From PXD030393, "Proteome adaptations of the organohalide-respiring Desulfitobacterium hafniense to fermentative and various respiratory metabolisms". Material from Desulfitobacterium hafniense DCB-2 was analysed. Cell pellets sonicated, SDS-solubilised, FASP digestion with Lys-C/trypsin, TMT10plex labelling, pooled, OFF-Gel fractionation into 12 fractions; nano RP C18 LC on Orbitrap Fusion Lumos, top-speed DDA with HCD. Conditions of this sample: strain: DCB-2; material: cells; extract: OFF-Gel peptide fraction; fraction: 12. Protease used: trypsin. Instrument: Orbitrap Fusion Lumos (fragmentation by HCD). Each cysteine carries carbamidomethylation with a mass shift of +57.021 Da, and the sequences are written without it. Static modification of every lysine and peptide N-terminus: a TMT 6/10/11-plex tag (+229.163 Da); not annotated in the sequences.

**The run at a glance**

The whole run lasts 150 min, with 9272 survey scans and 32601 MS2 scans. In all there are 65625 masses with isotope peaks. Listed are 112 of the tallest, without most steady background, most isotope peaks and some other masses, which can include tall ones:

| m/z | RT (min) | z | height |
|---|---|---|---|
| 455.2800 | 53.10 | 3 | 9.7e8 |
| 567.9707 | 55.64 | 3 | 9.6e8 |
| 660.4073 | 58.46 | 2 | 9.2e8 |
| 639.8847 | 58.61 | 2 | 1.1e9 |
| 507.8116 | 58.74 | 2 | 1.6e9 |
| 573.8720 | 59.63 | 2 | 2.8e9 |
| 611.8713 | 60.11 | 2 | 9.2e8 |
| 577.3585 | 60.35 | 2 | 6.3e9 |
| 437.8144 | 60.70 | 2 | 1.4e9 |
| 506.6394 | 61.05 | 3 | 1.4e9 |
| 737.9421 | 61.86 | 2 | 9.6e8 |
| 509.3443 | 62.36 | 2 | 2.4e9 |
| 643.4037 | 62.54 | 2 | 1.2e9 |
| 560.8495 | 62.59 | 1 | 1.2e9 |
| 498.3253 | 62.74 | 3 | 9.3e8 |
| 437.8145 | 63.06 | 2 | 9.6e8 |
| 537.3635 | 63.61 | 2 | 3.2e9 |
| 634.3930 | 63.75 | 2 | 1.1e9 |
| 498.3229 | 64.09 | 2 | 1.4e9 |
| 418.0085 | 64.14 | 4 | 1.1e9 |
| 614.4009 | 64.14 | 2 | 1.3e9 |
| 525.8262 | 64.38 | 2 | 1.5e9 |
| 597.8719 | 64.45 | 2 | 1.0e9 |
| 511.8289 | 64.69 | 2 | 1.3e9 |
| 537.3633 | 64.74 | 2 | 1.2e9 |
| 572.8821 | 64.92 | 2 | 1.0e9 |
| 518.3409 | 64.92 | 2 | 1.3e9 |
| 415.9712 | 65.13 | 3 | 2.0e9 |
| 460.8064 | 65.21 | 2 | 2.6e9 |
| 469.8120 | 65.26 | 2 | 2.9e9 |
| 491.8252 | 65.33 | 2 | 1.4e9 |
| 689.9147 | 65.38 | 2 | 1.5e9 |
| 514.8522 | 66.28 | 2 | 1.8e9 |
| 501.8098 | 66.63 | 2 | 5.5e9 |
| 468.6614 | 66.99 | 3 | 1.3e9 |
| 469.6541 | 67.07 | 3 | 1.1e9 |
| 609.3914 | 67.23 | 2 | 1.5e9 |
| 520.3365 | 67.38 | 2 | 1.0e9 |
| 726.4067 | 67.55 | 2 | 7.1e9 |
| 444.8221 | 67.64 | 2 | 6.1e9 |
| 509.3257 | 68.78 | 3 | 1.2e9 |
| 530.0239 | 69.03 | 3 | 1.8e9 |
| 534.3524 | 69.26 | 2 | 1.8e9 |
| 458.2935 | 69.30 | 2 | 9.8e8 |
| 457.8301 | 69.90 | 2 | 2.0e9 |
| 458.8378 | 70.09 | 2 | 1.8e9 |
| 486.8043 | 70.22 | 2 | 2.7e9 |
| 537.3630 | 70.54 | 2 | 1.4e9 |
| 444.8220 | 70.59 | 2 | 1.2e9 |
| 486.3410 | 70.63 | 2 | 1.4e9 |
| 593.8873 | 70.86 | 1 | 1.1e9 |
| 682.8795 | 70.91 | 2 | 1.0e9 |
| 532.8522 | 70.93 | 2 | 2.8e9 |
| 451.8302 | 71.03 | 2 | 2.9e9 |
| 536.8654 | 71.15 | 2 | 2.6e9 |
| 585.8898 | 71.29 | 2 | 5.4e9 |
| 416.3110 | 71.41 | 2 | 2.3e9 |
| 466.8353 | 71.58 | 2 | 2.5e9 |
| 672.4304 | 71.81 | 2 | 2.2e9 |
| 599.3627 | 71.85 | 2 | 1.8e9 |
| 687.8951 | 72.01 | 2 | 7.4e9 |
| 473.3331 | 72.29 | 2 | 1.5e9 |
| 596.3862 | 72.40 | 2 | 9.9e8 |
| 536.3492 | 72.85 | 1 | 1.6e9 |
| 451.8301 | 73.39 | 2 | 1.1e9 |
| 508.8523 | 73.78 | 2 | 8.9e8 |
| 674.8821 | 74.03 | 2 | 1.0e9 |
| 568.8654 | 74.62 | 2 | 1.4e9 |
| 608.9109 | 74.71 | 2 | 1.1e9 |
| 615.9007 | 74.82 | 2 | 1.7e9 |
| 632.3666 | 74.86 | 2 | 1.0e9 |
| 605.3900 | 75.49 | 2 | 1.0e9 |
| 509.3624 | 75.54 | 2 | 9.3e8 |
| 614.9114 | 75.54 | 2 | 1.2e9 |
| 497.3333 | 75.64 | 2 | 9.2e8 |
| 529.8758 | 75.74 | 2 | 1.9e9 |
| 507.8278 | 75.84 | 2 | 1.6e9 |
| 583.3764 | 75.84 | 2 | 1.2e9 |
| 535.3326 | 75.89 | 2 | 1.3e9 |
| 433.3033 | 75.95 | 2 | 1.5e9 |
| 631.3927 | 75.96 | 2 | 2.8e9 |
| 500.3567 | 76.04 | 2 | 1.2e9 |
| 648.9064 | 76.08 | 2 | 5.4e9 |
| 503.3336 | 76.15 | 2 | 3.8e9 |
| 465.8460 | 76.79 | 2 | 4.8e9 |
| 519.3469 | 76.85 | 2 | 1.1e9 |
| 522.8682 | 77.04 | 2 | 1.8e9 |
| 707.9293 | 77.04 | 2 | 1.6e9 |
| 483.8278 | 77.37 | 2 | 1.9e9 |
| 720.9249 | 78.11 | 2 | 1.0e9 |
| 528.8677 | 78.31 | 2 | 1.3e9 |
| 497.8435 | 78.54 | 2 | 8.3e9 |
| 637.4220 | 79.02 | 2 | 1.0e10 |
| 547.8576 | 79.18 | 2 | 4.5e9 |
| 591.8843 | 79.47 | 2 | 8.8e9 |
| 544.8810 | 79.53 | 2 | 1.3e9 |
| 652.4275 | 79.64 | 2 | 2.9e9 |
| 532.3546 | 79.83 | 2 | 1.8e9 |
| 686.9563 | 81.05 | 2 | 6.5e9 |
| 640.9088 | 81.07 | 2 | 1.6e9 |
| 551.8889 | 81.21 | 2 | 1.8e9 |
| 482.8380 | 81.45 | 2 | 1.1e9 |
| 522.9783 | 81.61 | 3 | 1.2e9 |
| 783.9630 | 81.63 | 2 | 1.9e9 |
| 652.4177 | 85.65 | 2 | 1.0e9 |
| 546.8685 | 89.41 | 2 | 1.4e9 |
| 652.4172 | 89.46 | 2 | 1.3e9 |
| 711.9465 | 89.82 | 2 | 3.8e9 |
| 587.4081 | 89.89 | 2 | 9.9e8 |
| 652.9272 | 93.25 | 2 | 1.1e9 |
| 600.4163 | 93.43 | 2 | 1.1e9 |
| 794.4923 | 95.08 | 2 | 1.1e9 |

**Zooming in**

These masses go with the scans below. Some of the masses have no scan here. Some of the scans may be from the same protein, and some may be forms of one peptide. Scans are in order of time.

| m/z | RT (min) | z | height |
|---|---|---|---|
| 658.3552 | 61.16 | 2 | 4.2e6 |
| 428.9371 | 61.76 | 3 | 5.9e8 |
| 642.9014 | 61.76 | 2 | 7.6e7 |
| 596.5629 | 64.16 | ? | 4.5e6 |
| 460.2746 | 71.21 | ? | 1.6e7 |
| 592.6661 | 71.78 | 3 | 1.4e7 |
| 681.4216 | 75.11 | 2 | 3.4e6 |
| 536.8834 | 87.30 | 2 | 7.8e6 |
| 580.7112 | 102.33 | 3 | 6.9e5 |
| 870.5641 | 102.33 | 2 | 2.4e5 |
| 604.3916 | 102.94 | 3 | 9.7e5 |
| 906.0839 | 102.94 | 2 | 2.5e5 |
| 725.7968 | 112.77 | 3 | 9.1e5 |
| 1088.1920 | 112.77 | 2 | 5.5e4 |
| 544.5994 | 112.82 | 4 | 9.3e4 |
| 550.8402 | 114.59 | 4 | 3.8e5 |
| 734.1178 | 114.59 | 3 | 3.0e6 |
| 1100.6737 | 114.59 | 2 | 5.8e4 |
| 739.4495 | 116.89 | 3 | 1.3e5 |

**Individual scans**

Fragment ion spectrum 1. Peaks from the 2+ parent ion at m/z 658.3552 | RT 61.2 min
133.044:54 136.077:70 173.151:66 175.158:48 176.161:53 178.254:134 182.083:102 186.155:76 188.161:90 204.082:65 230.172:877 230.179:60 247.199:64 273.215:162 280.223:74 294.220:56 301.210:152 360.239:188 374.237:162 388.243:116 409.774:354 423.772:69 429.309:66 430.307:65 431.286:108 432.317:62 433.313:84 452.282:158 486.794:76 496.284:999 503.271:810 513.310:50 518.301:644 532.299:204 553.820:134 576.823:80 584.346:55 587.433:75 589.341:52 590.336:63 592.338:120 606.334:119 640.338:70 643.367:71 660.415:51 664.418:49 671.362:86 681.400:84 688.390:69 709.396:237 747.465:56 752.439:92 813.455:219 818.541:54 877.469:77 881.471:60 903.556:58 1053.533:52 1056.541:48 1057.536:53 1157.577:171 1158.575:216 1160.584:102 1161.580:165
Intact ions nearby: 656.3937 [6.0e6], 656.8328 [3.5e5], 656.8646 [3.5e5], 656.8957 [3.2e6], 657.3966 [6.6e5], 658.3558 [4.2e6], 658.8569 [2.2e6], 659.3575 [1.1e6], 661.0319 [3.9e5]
Candidate: KCVGCAY (confidence 60%)
From: 4Fe-4S ferredoxin iron-sulfur binding domain protein (Dhaf_3360, B8G2M8), if the peptide is right
Assigned peaks: immonium C(cam) at 133.04, immonium Y at 136.08, y1 at 182.08, tag ion at 230.17, b4++ at 452.28, b5++ at 532.30, b1 at 587.43, b2 at 747.47, a3 at 818.54, b4 at 903.56

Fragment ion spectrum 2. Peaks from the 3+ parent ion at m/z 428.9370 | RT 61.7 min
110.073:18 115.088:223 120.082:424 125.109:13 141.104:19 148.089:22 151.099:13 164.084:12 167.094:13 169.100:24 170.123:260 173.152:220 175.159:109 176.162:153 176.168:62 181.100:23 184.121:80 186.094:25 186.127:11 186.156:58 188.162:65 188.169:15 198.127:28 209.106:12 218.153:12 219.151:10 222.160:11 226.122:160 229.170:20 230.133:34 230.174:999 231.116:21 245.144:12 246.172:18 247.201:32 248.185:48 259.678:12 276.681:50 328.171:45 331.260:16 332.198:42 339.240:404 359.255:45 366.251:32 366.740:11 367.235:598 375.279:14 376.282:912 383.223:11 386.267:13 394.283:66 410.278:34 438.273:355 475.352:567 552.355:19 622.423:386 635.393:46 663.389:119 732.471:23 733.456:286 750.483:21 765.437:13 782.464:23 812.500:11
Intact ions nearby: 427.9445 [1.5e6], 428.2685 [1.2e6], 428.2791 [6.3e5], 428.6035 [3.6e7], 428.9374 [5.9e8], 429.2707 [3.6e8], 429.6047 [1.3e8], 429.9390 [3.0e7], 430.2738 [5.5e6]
Candidate: HAPQFVK (confidence 99%)
From: 4Fe-4S ferredoxin iron-sulfur binding domain protein (Dhaf_3360, B8G2M8)
Assigned peaks: immonium H at 110.07, immonium F at 120.08, internal AP-CO at 141.10, internal AP at 169.10, b1++ at 184.12, internal PQ-CO at 198.13, internal PQ at 226.12, tag ion at 230.17, b4++ at 332.20, a1 at 339.24, y1-NH3 at 359.26, b1 at 367.24, y1 at 376.28, a2 at 410.28, b2 at 438.27, y2 at 475.35, y3 at 622.42, a4 at 635.39, b4 at 663.39, y4-H2O at 732.47, y4-NH3 at 733.46, y4 at 750.48

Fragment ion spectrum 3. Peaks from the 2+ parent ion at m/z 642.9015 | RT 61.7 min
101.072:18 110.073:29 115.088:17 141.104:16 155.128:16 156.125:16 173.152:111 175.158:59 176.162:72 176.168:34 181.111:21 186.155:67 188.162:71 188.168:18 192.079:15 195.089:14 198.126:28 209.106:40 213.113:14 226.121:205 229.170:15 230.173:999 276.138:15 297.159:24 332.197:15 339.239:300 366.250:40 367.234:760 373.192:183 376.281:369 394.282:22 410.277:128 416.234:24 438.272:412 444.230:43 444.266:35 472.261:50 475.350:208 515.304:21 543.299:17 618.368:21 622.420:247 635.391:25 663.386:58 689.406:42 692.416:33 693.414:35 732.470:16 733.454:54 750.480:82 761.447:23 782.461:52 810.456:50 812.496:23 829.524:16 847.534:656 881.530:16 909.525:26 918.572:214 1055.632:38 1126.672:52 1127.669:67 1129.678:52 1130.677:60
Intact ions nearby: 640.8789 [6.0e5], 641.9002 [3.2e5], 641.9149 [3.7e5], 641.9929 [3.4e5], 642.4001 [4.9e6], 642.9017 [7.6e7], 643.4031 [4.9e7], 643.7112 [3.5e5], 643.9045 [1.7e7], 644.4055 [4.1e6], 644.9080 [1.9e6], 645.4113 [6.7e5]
Same neutral mass as scan 2, at another charge and at about the same time. Shared peaks include scan 2's b1, b2, b4, b4++, y1, y2, y3 and y4.
Candidate: HAPQFVK (confidence 99%)
From: 4Fe-4S ferredoxin iron-sulfur binding domain protein (Dhaf_3360, B8G2M8)
Assigned peaks: immonium Q at 101.07, immonium H at 110.07, internal PQ-CO at 198.13, internal PQ at 226.12, tag ion at 230.17, internal QF at 276.14, internal APQ at 297.16, b4++ at 332.20, a1 at 339.24, b1 at 367.23, internal PQF at 373.19, y1 at 376.28, a2 at 410.28, b2 at 438.27, internal APQF at 444.23, internal PQFV at 472.26, y2 at 475.35, y3 at 622.42, a4 at 635.39, b4 at 663.39, y4-H2O at 732.47, y4-NH3 at 733.45, y4 at 750.48, a5 at 782.46, b5 at 810.46, y5 at 847.53, a6 at 881.53, b6 at 909.53, y6 at 918.57

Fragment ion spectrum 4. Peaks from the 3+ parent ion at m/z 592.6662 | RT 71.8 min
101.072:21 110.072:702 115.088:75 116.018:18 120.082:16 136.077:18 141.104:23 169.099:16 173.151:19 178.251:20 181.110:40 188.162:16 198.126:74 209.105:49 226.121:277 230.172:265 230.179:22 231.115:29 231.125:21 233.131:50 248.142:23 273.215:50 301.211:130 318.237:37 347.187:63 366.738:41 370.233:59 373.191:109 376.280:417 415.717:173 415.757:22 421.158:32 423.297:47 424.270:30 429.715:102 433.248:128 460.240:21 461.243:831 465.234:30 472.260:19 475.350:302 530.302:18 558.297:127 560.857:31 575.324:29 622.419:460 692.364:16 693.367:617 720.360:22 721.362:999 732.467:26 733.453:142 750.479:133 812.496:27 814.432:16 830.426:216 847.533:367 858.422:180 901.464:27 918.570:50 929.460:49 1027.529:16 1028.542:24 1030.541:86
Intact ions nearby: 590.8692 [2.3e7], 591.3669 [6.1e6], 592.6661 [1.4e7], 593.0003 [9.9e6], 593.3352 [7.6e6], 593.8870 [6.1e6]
Compared with scan 2, this peptide measures about 491.19 Da heavier. Recurring here: that scan's y1, y2, y3 and y4. Moved by the same mass, divided by the ion's charge: scan 2's b1 to 858.42 (b5 here), b1++ to 429.72 (b5++ here), b2 to 929.46 (b6 here).
Candidate: ACPYHAPQFVK (confidence 99%)
From: 4Fe-4S ferredoxin iron-sulfur binding domain protein (Dhaf_3360, B8G2M8)
Assigned peaks: immonium Q at 101.07, immonium H at 110.07, immonium F at 120.08, immonium Y at 136.08, internal AP-CO at 141.10, internal AP at 169.10, internal HA-CO at 181.11, internal PQ-CO at 198.13, internal HA at 209.11, internal PQ at 226.12, tag ion at 230.17, a1 at 273.22, b1 at 301.21, internal PQF at 373.19, y1 at 376.28, y5-NH3++ at 415.76, internal CPY at 421.16, y5++ at 424.27, b5++ at 429.72, a2 at 433.25, b2 at 461.24, b6++ at 465.23, internal PQFV at 472.26, y2 at 475.35, a3 at 530.30, b3 at 558.30, y3 at 622.42, a4 at 693.37, b4 at 721.36, y4-H2O at 732.47, y4-NH3 at 733.45, y4 at 750.48, a5 at 830.43, y5 at 847.53, b5 at 858.42, a6 at 901.46, y6 at 918.57, b6 at 929.46

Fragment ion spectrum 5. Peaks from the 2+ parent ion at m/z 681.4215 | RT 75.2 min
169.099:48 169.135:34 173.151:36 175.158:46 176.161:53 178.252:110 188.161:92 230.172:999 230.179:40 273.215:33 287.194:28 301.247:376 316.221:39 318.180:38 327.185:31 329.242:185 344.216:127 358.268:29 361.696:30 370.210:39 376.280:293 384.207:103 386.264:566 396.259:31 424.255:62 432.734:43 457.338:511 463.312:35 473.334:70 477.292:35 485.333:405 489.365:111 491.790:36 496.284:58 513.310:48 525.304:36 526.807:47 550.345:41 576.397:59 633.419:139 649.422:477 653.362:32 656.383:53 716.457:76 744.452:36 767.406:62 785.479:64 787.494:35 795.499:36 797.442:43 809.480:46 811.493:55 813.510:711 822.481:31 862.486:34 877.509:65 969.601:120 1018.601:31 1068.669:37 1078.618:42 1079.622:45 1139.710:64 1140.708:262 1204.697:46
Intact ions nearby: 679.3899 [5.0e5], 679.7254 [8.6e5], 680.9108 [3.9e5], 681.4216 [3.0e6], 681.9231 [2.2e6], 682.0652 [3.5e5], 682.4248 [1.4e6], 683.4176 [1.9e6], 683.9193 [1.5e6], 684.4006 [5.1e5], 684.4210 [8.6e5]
Candidate: VGVPM(+15.99)GSLK (confidence 90%); alternatively VGVP(+15.99)MGSLK (confidence 5%)
Same sequence; the site is what is uncertain.
From: 4Fe-4S ferredoxin iron-sulfur binding domain protein (Dhaf_3360, B8G2M8)
Assigned peaks (best match): tag ion at 230.17, a1 at 301.25, b1 at 329.24, a2 at 358.27, y1 at 376.28, b2 at 386.26, a3 at 457.34, b3 at 485.33, y2 at 489.37, y3 at 576.40, y4 at 633.42, parent-CH4SO++ at 649.42, y5-CH4SO at 716.46, b7-CH4SO at 809.48, y6-CH4SO at 813.51, y6 at 877.51, y8-CH4SO at 969.60

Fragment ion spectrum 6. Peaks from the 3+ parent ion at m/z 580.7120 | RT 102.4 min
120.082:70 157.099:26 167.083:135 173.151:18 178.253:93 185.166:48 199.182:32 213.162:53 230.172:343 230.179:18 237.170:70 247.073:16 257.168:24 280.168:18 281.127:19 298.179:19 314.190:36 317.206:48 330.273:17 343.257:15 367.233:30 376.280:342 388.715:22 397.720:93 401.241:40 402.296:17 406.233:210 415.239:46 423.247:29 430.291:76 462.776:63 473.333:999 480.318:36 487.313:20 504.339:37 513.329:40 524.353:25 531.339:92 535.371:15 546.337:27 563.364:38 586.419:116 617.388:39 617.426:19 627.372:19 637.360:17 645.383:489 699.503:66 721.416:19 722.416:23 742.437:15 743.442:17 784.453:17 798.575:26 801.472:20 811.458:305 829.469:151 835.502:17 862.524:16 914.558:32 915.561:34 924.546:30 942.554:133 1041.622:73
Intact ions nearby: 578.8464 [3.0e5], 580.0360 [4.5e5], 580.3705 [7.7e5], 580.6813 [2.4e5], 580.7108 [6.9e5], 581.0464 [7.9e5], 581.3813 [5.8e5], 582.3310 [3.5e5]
Candidate: SITNPSLVIIPK (confidence 99%)
From: 4Fe-4S ferredoxin iron-sulfur binding domain protein (Dhaf_3360, B8G2M8)
Assigned peaks: internal LV-CO at 185.17, internal LV at 213.16, tag ion at 230.17, y2++ at 237.17, internal PSL-H2O at 280.17, internal PSL at 298.18, b1 at 317.21, y1 at 376.28, a2 at 402.30, b2 at 430.29, y2 at 473.33, b3-H2O at 513.33, b3 at 531.34, y3 at 586.42, a4 at 617.39, b4-H2O at 627.37, b4 at 645.38, y4 at 699.50, b5 at 742.44, y5 at 798.58, a6 at 801.47, b6-H2O at 811.46, b6 at 829.47, a7 at 914.56, a7 M+1 at 915.56, b7-H2O at 924.55, b7 at 942.55, b8 at 1041.62

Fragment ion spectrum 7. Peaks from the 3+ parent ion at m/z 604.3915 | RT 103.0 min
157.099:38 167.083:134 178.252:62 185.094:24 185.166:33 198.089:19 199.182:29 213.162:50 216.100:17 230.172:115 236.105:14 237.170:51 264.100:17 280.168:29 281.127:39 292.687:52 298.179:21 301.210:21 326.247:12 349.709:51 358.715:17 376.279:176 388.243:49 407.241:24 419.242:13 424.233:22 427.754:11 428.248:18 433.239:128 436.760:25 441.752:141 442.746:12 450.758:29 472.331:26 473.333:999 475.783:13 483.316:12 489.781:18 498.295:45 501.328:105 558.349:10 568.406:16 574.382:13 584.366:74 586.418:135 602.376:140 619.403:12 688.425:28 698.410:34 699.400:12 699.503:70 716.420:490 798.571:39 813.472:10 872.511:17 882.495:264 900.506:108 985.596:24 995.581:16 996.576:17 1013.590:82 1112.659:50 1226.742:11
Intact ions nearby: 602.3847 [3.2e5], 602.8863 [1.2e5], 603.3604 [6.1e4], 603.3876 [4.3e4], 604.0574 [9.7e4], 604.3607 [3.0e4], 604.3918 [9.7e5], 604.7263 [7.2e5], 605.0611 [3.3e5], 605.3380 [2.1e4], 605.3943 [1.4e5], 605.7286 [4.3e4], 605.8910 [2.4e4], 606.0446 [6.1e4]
Against scan 6, the neutral mass is about 71.04 Da heavier. Shared peaks include scan 6's y1, y2, y2++, y3, y4 and y5. Shifted by that mass: scan 6's b1 to 388.24 (b2 here), b2 to 501.33 (b3 here), b3 to 602.38 (b4 here), b4 to 716.42 (b5 here), b5 to 813.47 (b6 here).
Candidate: ASITNPSLVIIPK (confidence 99%)
From: 4Fe-4S ferredoxin iron-sulfur binding domain protein (Dhaf_3360, B8G2M8)
Assigned peaks: internal PS-CO at 157.10, internal PS-H2O at 167.08, internal PS at 185.09, internal LV-CO at 185.17, internal TN-H2O at 198.09, internal LV at 213.16, internal TN at 216.10, tag ion at 230.17, y2++ at 237.17, internal PSL-H2O at 280.17, internal PSL at 298.18, b1 at 301.21, internal LVI at 326.25, y1 at 376.28, b2 at 388.24, y2 at 473.33, b3-H2O at 483.32, b3 at 501.33, y3-H2O at 568.41, a4 at 574.38, b4-H2O at 584.37, y3 at 586.42, b4 at 602.38, a5 at 688.43, b5-H2O at 698.41, b5-NH3 at 699.40, y4 at 699.50, b5 at 716.42, y5 at 798.57, b6 at 813.47, a7 at 872.51, b7-H2O at 882.50, b7 at 900.51, a8 at 985.60, b8-H2O at 995.58, b8-H2O M+1 at 996.58, b8 at 1013.59, b9 at 1112.66

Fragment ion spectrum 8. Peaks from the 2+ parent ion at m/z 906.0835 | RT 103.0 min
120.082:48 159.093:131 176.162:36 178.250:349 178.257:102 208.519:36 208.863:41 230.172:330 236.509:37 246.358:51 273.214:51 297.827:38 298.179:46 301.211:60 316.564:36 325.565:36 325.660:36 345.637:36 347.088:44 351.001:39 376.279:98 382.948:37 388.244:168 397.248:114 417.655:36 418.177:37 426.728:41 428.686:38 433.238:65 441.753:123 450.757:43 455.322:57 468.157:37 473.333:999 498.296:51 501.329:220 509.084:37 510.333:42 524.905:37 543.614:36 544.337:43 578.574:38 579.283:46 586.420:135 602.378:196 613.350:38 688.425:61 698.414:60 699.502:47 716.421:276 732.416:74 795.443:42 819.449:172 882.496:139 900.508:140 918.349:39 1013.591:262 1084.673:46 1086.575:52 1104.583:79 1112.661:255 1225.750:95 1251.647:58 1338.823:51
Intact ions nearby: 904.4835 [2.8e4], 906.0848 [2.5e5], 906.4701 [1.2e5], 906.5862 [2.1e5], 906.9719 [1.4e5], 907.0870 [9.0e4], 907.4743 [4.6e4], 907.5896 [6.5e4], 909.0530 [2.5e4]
Same neutral mass as scan 7, at another charge and at about the same time. Shared peaks include scan 7's b5, b7, b8, b9, y1, y2, y3 and y4.
Candidate: ASITNPSLVIIPK (confidence 99%)
From: 4Fe-4S ferredoxin iron-sulfur binding domain protein (Dhaf_3360, B8G2M8)
Assigned peaks: tag ion at 230.17, a1 at 273.21, internal PSL at 298.18, b1 at 301.21, y1 at 376.28, b2 at 388.24, internal PSLV at 397.25, y2-H2O at 455.32, y2 at 473.33, b3 at 501.33, internal PSLVI at 510.33, y3 at 586.42, b4 at 602.38, a5 at 688.43, b5-H2O at 698.41, y4 at 699.50, b5 at 716.42, b7-H2O at 882.50, b7 at 900.51, b8 at 1013.59, a9 at 1084.67, b9 at 1112.66, b10 at 1225.75, b11 at 1338.82

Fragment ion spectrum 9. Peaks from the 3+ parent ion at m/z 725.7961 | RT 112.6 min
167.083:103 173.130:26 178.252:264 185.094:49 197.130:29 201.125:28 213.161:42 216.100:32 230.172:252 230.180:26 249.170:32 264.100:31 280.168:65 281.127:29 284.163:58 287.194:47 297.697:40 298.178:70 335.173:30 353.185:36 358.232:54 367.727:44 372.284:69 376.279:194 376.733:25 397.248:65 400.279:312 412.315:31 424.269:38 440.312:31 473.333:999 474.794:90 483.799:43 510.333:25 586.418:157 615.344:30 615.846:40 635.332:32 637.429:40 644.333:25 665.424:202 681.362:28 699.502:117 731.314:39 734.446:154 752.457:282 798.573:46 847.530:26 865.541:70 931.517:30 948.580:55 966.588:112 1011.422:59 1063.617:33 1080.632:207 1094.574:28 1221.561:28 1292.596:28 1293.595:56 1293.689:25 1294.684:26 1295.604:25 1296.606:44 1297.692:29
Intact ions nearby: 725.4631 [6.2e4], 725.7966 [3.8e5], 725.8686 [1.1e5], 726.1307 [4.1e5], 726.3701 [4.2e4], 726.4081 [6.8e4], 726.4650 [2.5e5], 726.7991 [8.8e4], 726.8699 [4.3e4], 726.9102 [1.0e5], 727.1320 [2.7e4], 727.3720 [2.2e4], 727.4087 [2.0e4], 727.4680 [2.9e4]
Relative to scan 7, this peptide measures about 364.21 Da heavier. Recurring here: that scan's y1, y2, y3, y4 and y5. Moved by the same mass: scan 7's b1 to 665.42 (b5 here), b2 to 752.46 (b6 here), b3 to 865.54 (b7 here), b4 to 966.59 (b8 here), b5 to 1080.63 (b9 here).
Candidate: GLPPASITNPSLVIIPK (confidence 99%)
From: 4Fe-4S ferredoxin iron-sulfur binding domain protein (Dhaf_3360, B8G2M8)
Assigned peaks: internal PS-H2O at 167.08, internal SI-CO at 173.13, internal PS at 185.09, internal SI at 201.13, internal LV at 213.16, internal TN at 216.10, tag ion at 230.17, internal PSL-H2O at 280.17, b1 at 287.19, internal PSL at 298.18, internal PPAS at 353.19, a2 at 372.28, y1 at 376.28, internal PSLV at 397.25, b2 at 400.28, y2 at 473.33, internal PSLVI at 510.33, y3 at 586.42, a5 at 637.43, b5 at 665.42, y4 at 699.50, b6-H2O at 734.45, b6 at 752.46, y5 at 798.57, b7-H2O at 847.53, b7 at 865.54, b8-H2O at 948.58, b8 at 966.59, b9-NH3 at 1063.62, b9 at 1080.63

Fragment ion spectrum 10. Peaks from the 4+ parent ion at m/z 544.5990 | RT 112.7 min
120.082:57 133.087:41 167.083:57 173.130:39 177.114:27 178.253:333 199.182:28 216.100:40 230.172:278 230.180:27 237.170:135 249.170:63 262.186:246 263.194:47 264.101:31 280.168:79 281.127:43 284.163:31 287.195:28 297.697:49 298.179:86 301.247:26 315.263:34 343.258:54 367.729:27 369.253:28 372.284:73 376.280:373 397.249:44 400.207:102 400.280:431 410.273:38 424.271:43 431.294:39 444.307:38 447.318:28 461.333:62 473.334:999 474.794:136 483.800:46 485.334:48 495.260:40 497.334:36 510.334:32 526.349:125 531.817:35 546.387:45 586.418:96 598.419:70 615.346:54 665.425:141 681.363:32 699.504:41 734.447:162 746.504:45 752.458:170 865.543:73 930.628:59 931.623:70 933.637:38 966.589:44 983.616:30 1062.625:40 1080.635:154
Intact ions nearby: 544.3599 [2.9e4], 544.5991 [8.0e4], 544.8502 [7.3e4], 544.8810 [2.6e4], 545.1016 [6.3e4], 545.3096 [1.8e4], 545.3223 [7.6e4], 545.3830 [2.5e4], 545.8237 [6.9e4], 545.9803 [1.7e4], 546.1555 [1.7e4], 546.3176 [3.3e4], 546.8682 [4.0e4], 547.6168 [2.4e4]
Same neutral mass as scan 9, at another charge and at about the same time. Recurring here: scan 9's b6, b7, b8, b9, y1, y2, y3 and y4.
Candidate: GLPPASITNPSLVIIPK (confidence 99%)
From: 4Fe-4S ferredoxin iron-sulfur binding domain protein (Dhaf_3360, B8G2M8)
Assigned peaks: internal TN at 216.10, tag ion at 230.17, y2++ at 237.17, internal PSL-H2O at 280.17, b1 at 287.20, internal PSL at 298.18, a2 at 372.28, y1 at 376.28, internal PSLV at 397.25, b2 at 400.28, y2 at 473.33, b3 at 497.33, internal PSLVI at 510.33, y3 at 586.42, b5 at 665.43, y4 at 699.50, b6-H2O at 734.45, b6 at 752.46, b7 at 865.54, b8 at 966.59, b9-H2O at 1062.63, b9 at 1080.64

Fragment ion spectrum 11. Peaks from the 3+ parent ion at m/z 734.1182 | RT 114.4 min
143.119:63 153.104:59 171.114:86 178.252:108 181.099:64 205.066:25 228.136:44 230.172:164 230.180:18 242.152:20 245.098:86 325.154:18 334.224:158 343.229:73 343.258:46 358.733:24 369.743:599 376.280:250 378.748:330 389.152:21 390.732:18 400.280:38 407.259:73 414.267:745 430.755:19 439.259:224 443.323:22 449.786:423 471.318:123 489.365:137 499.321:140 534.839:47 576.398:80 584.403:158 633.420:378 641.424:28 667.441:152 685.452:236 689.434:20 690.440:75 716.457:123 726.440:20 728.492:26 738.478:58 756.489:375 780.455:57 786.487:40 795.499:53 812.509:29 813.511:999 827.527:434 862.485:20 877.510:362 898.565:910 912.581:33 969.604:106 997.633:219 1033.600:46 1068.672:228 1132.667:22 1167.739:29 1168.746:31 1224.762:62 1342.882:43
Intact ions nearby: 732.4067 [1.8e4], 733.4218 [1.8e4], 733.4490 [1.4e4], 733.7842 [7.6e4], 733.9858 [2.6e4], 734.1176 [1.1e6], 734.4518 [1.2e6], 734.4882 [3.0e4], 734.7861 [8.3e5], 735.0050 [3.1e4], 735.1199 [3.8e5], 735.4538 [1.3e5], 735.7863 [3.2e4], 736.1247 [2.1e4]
Against scan 5, the neutral mass is about 838.50 Da heavier. Recurring here: that scan's y1, y2, y3, y4 and y6. Shifted by that mass: that scan's b1 to 1167.74 (b11 here), b2 to 1224.76 (b12 here).
Candidate: IGALTAAAVAVGVPM(+15.99)GSLK (confidence 99%)
From: 4Fe-4S ferredoxin iron-sulfur binding domain protein (Dhaf_3360, B8G2M8)
Assigned peaks: internal AV-CO at 143.12, internal AV at 171.11, internal M(+15.99)G at 205.07, internal AVG at 228.14, tag ion at 230.17, internal GAL at 242.15, internal PM(+15.99) at 245.10, b1 at 343.26, y5-CH4SO++ at 358.73, y1 at 376.28, internal PM(+15.99)GS at 389.15, y5++ at 390.73, b2 at 400.28, y6-CH4SO++ at 407.26, y6++ at 439.26, a3 at 443.32, b3 at 471.32, y2 at 489.37, y3 at 576.40, b4 at 584.40, y4 at 633.42, b5-H2O at 667.44, b5 at 685.45, y5-CH4SO at 716.46, a6 at 728.49, b6-H2O at 738.48, b6 at 756.49, y5 at 780.46, y6-CH4SO at 813.51, b7 at 827.53, y6 at 877.51, b8 at 898.57, y7-CH4SO at 912.58, y8-CH4SO at 969.60, b9 at 997.63, y8 at 1033.60, b10 at 1068.67, y9 at 1132.67, b11 at 1167.74, b11 M+1 at 1168.75, b12 at 1224.76

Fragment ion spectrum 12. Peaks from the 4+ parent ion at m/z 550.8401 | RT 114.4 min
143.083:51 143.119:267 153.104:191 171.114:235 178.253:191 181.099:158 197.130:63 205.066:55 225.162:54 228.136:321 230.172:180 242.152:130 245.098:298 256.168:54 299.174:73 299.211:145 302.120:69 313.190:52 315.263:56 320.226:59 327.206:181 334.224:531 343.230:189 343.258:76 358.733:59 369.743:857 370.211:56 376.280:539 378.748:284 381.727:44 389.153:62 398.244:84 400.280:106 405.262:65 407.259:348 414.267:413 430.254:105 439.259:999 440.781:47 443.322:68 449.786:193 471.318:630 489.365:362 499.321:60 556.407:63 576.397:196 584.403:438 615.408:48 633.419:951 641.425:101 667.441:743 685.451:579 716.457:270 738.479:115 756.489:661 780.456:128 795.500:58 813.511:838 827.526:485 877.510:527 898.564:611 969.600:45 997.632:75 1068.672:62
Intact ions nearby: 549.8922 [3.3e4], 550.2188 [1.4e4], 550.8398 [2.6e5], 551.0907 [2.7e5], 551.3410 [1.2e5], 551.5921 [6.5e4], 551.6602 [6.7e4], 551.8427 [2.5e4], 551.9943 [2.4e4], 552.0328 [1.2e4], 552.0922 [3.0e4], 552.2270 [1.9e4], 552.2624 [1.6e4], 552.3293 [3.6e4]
The same neutral mass as scan 11, at another charge and at about the same time. Shared peaks include scan 11's b10, y1, y2, y3, y4, y5, y6 and y6++.
Candidate: IGALTAAAVAVGVPM(+15.99)GSLK (confidence 99%)
From: 4Fe-4S ferredoxin iron-sulfur binding domain protein (Dhaf_3360, B8G2M8)
Assigned peaks: internal AA at 143.08, internal AV-CO at 143.12, internal AV at 171.11, internal VP at 197.13, internal M(+15.99)G at 205.07, internal AVG at 228.14, tag ion at 230.17, internal GAL at 242.15, internal PM(+15.99) at 245.10, internal VGV at 256.17, internal PM(+15.99)G at 302.12, internal AAAV at 313.19, a1 at 315.26, internal VAVG at 327.21, b1 at 343.26, y1 at 376.28, y5-H2O++ at 381.73, internal PM(+15.99)GS at 389.15, b2 at 400.28, y6-CH4SO++ at 407.26, y6-H2O++ at 430.25, y6++ at 439.26, a3 at 443.32, b3 at 471.32, y2 at 489.37, a4 at 556.41, y3 at 576.40, b4 at 584.40, y4-H2O at 615.41, y4 at 633.42, b5-H2O at 667.44, b5 at 685.45, y5-CH4SO at 716.46, b6-H2O at 738.48, b6 at 756.49, y5 at 780.46, y6-CH4SO at 813.51, b7 at 827.53, y6 at 877.51, b8 at 898.56, y8-CH4SO at 969.60, b9 at 997.63, b10 at 1068.67

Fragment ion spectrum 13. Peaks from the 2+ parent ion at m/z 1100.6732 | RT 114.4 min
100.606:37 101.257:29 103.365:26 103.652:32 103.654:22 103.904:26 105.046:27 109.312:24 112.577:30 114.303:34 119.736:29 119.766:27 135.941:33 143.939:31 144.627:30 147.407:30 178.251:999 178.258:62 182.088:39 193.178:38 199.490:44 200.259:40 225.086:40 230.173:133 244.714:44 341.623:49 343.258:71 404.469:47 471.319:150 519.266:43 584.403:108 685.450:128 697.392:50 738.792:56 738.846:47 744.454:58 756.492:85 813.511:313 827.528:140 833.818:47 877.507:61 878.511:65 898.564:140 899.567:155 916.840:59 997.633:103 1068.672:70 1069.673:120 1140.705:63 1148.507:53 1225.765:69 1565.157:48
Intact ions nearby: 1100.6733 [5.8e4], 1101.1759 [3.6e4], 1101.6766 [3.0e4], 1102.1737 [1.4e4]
The same neutral mass as scan 12, in a different charge state and at about the same time. The peaks in common include scan 12's b4, b5, b6, b7, b8, b9, b10 and y6.
Candidate: IGALTAAAVAVGVPM(+15.99)GSLK (confidence 99%)
From: 4Fe-4S ferredoxin iron-sulfur binding domain protein (Dhaf_3360, B8G2M8)
Assigned peaks: tag ion at 230.17, b1 at 343.26, b3 at 471.32, b4 at 584.40, b5 at 685.45, b6 at 756.49, y6-CH4SO at 813.51, b7 at 827.53, y6 at 877.51, y6 M+1 at 878.51, b8 at 898.56, b8 M+1 at 899.57, b9 at 997.63, b10 at 1068.67

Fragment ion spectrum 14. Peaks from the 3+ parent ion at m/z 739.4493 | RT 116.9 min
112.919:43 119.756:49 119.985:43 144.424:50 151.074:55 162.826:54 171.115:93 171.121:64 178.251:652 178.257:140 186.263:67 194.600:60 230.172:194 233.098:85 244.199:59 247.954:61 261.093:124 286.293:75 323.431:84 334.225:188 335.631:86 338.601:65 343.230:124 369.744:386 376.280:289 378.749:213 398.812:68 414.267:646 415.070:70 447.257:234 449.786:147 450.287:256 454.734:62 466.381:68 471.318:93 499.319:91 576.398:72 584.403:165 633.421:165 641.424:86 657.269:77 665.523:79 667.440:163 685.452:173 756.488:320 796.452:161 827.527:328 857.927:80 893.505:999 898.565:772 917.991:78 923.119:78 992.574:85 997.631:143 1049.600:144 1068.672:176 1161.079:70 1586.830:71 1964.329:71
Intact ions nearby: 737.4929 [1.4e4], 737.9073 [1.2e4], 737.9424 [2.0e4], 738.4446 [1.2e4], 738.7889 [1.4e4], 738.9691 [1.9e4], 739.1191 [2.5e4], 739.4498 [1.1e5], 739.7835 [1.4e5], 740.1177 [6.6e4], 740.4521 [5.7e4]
Compared with scan 11, the neutral mass is about 15.99 Da heavier. Shared peaks include that scan's b6, b7, b8, b9, b10, y1, y3 and y4. Shifted by that mass, divided by the ion's charge: scan 11's y5 to 796.45, y6 to 893.51, y6++ to 447.26, y8 to 1049.60.
Candidate: IGALTAAAVAVGVPM(+31.99)GSLK (confidence 90%)
From: 4Fe-4S ferredoxin iron-sulfur binding domain protein (Dhaf_3360, B8G2M8)
Assigned peaks: internal AV at 171.12, tag ion at 230.17, internal PM(+31.99)-CO at 233.10, internal PM(+31.99) at 261.09, y1 at 376.28, y6++ at 447.26, b3 at 471.32, y3 at 576.40, b4 at 584.40, y4 at 633.42, b5-H2O at 667.44, b5 at 685.45, b6 at 756.49, y5 at 796.45, b7 at 827.53, y6 at 893.51, b8 at 898.57, y7 at 992.57, b9 at 997.63, y8 at 1049.60, b10 at 1068.67

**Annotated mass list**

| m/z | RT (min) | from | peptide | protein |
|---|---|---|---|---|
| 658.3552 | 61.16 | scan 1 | KCVGCAY (uncertain) | 4Fe-4S ferredoxin iron-sulfur binding domain protein (B8G2M8), if the peptide is right |
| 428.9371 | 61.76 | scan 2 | HAPQFVK | 4Fe-4S ferredoxin iron-sulfur binding domain protein (B8G2M8) |
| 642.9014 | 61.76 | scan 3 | HAPQFVK | 4Fe-4S ferredoxin iron-sulfur binding domain protein (B8G2M8) |
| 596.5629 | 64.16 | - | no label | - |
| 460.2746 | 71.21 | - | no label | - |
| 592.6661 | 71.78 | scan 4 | ACPYHAPQFVK | 4Fe-4S ferredoxin iron-sulfur binding domain protein (B8G2M8) |
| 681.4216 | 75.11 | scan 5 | VGVPM(+15.99)GSLK (site uncertain) | 4Fe-4S ferredoxin iron-sulfur binding domain protein (B8G2M8) |
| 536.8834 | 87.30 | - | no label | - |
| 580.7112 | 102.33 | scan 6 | SITNPSLVIIPK | 4Fe-4S ferredoxin iron-sulfur binding domain protein (B8G2M8) |
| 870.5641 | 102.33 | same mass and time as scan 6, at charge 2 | SITNPSLVIIPK | 4Fe-4S ferredoxin iron-sulfur binding domain protein (B8G2M8) |
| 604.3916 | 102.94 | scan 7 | ASITNPSLVIIPK | 4Fe-4S ferredoxin iron-sulfur binding domain protein (B8G2M8) |
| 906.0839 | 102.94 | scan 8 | ASITNPSLVIIPK | 4Fe-4S ferredoxin iron-sulfur binding domain protein (B8G2M8) |
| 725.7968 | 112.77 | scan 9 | GLPPASITNPSLVIIPK | 4Fe-4S ferredoxin iron-sulfur binding domain protein (B8G2M8) |
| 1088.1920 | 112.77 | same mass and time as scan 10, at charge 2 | GLPPASITNPSLVIIPK | 4Fe-4S ferredoxin iron-sulfur binding domain protein (B8G2M8) |
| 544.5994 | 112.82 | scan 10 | GLPPASITNPSLVIIPK | 4Fe-4S ferredoxin iron-sulfur binding domain protein (B8G2M8) |
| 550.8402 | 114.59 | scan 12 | IGALTAAAVAVGVPM(+15.99)GSLK | 4Fe-4S ferredoxin iron-sulfur binding domain protein (B8G2M8) |
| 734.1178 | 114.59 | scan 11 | IGALTAAAVAVGVPM(+15.99)GSLK | 4Fe-4S ferredoxin iron-sulfur binding domain protein (B8G2M8) |
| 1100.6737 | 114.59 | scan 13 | IGALTAAAVAVGVPM(+15.99)GSLK | 4Fe-4S ferredoxin iron-sulfur binding domain protein (B8G2M8) |
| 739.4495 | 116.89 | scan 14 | IGALTAAAVAVGVPM(+31.99)GSLK | 4Fe-4S ferredoxin iron-sulfur binding domain protein (B8G2M8) |

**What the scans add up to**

- Scans 2, 3, 4, 5, 6, 7, 8, 9, 10, 11, 12, 13 and 14: 7 peptides of 4Fe-4S ferredoxin iron-sulfur binding domain protein (Dhaf_3360, B8G2M8). These scans cover residues 16-34, 143-153 and 207-223 of its 224 residues. Scan 1 may belong here too.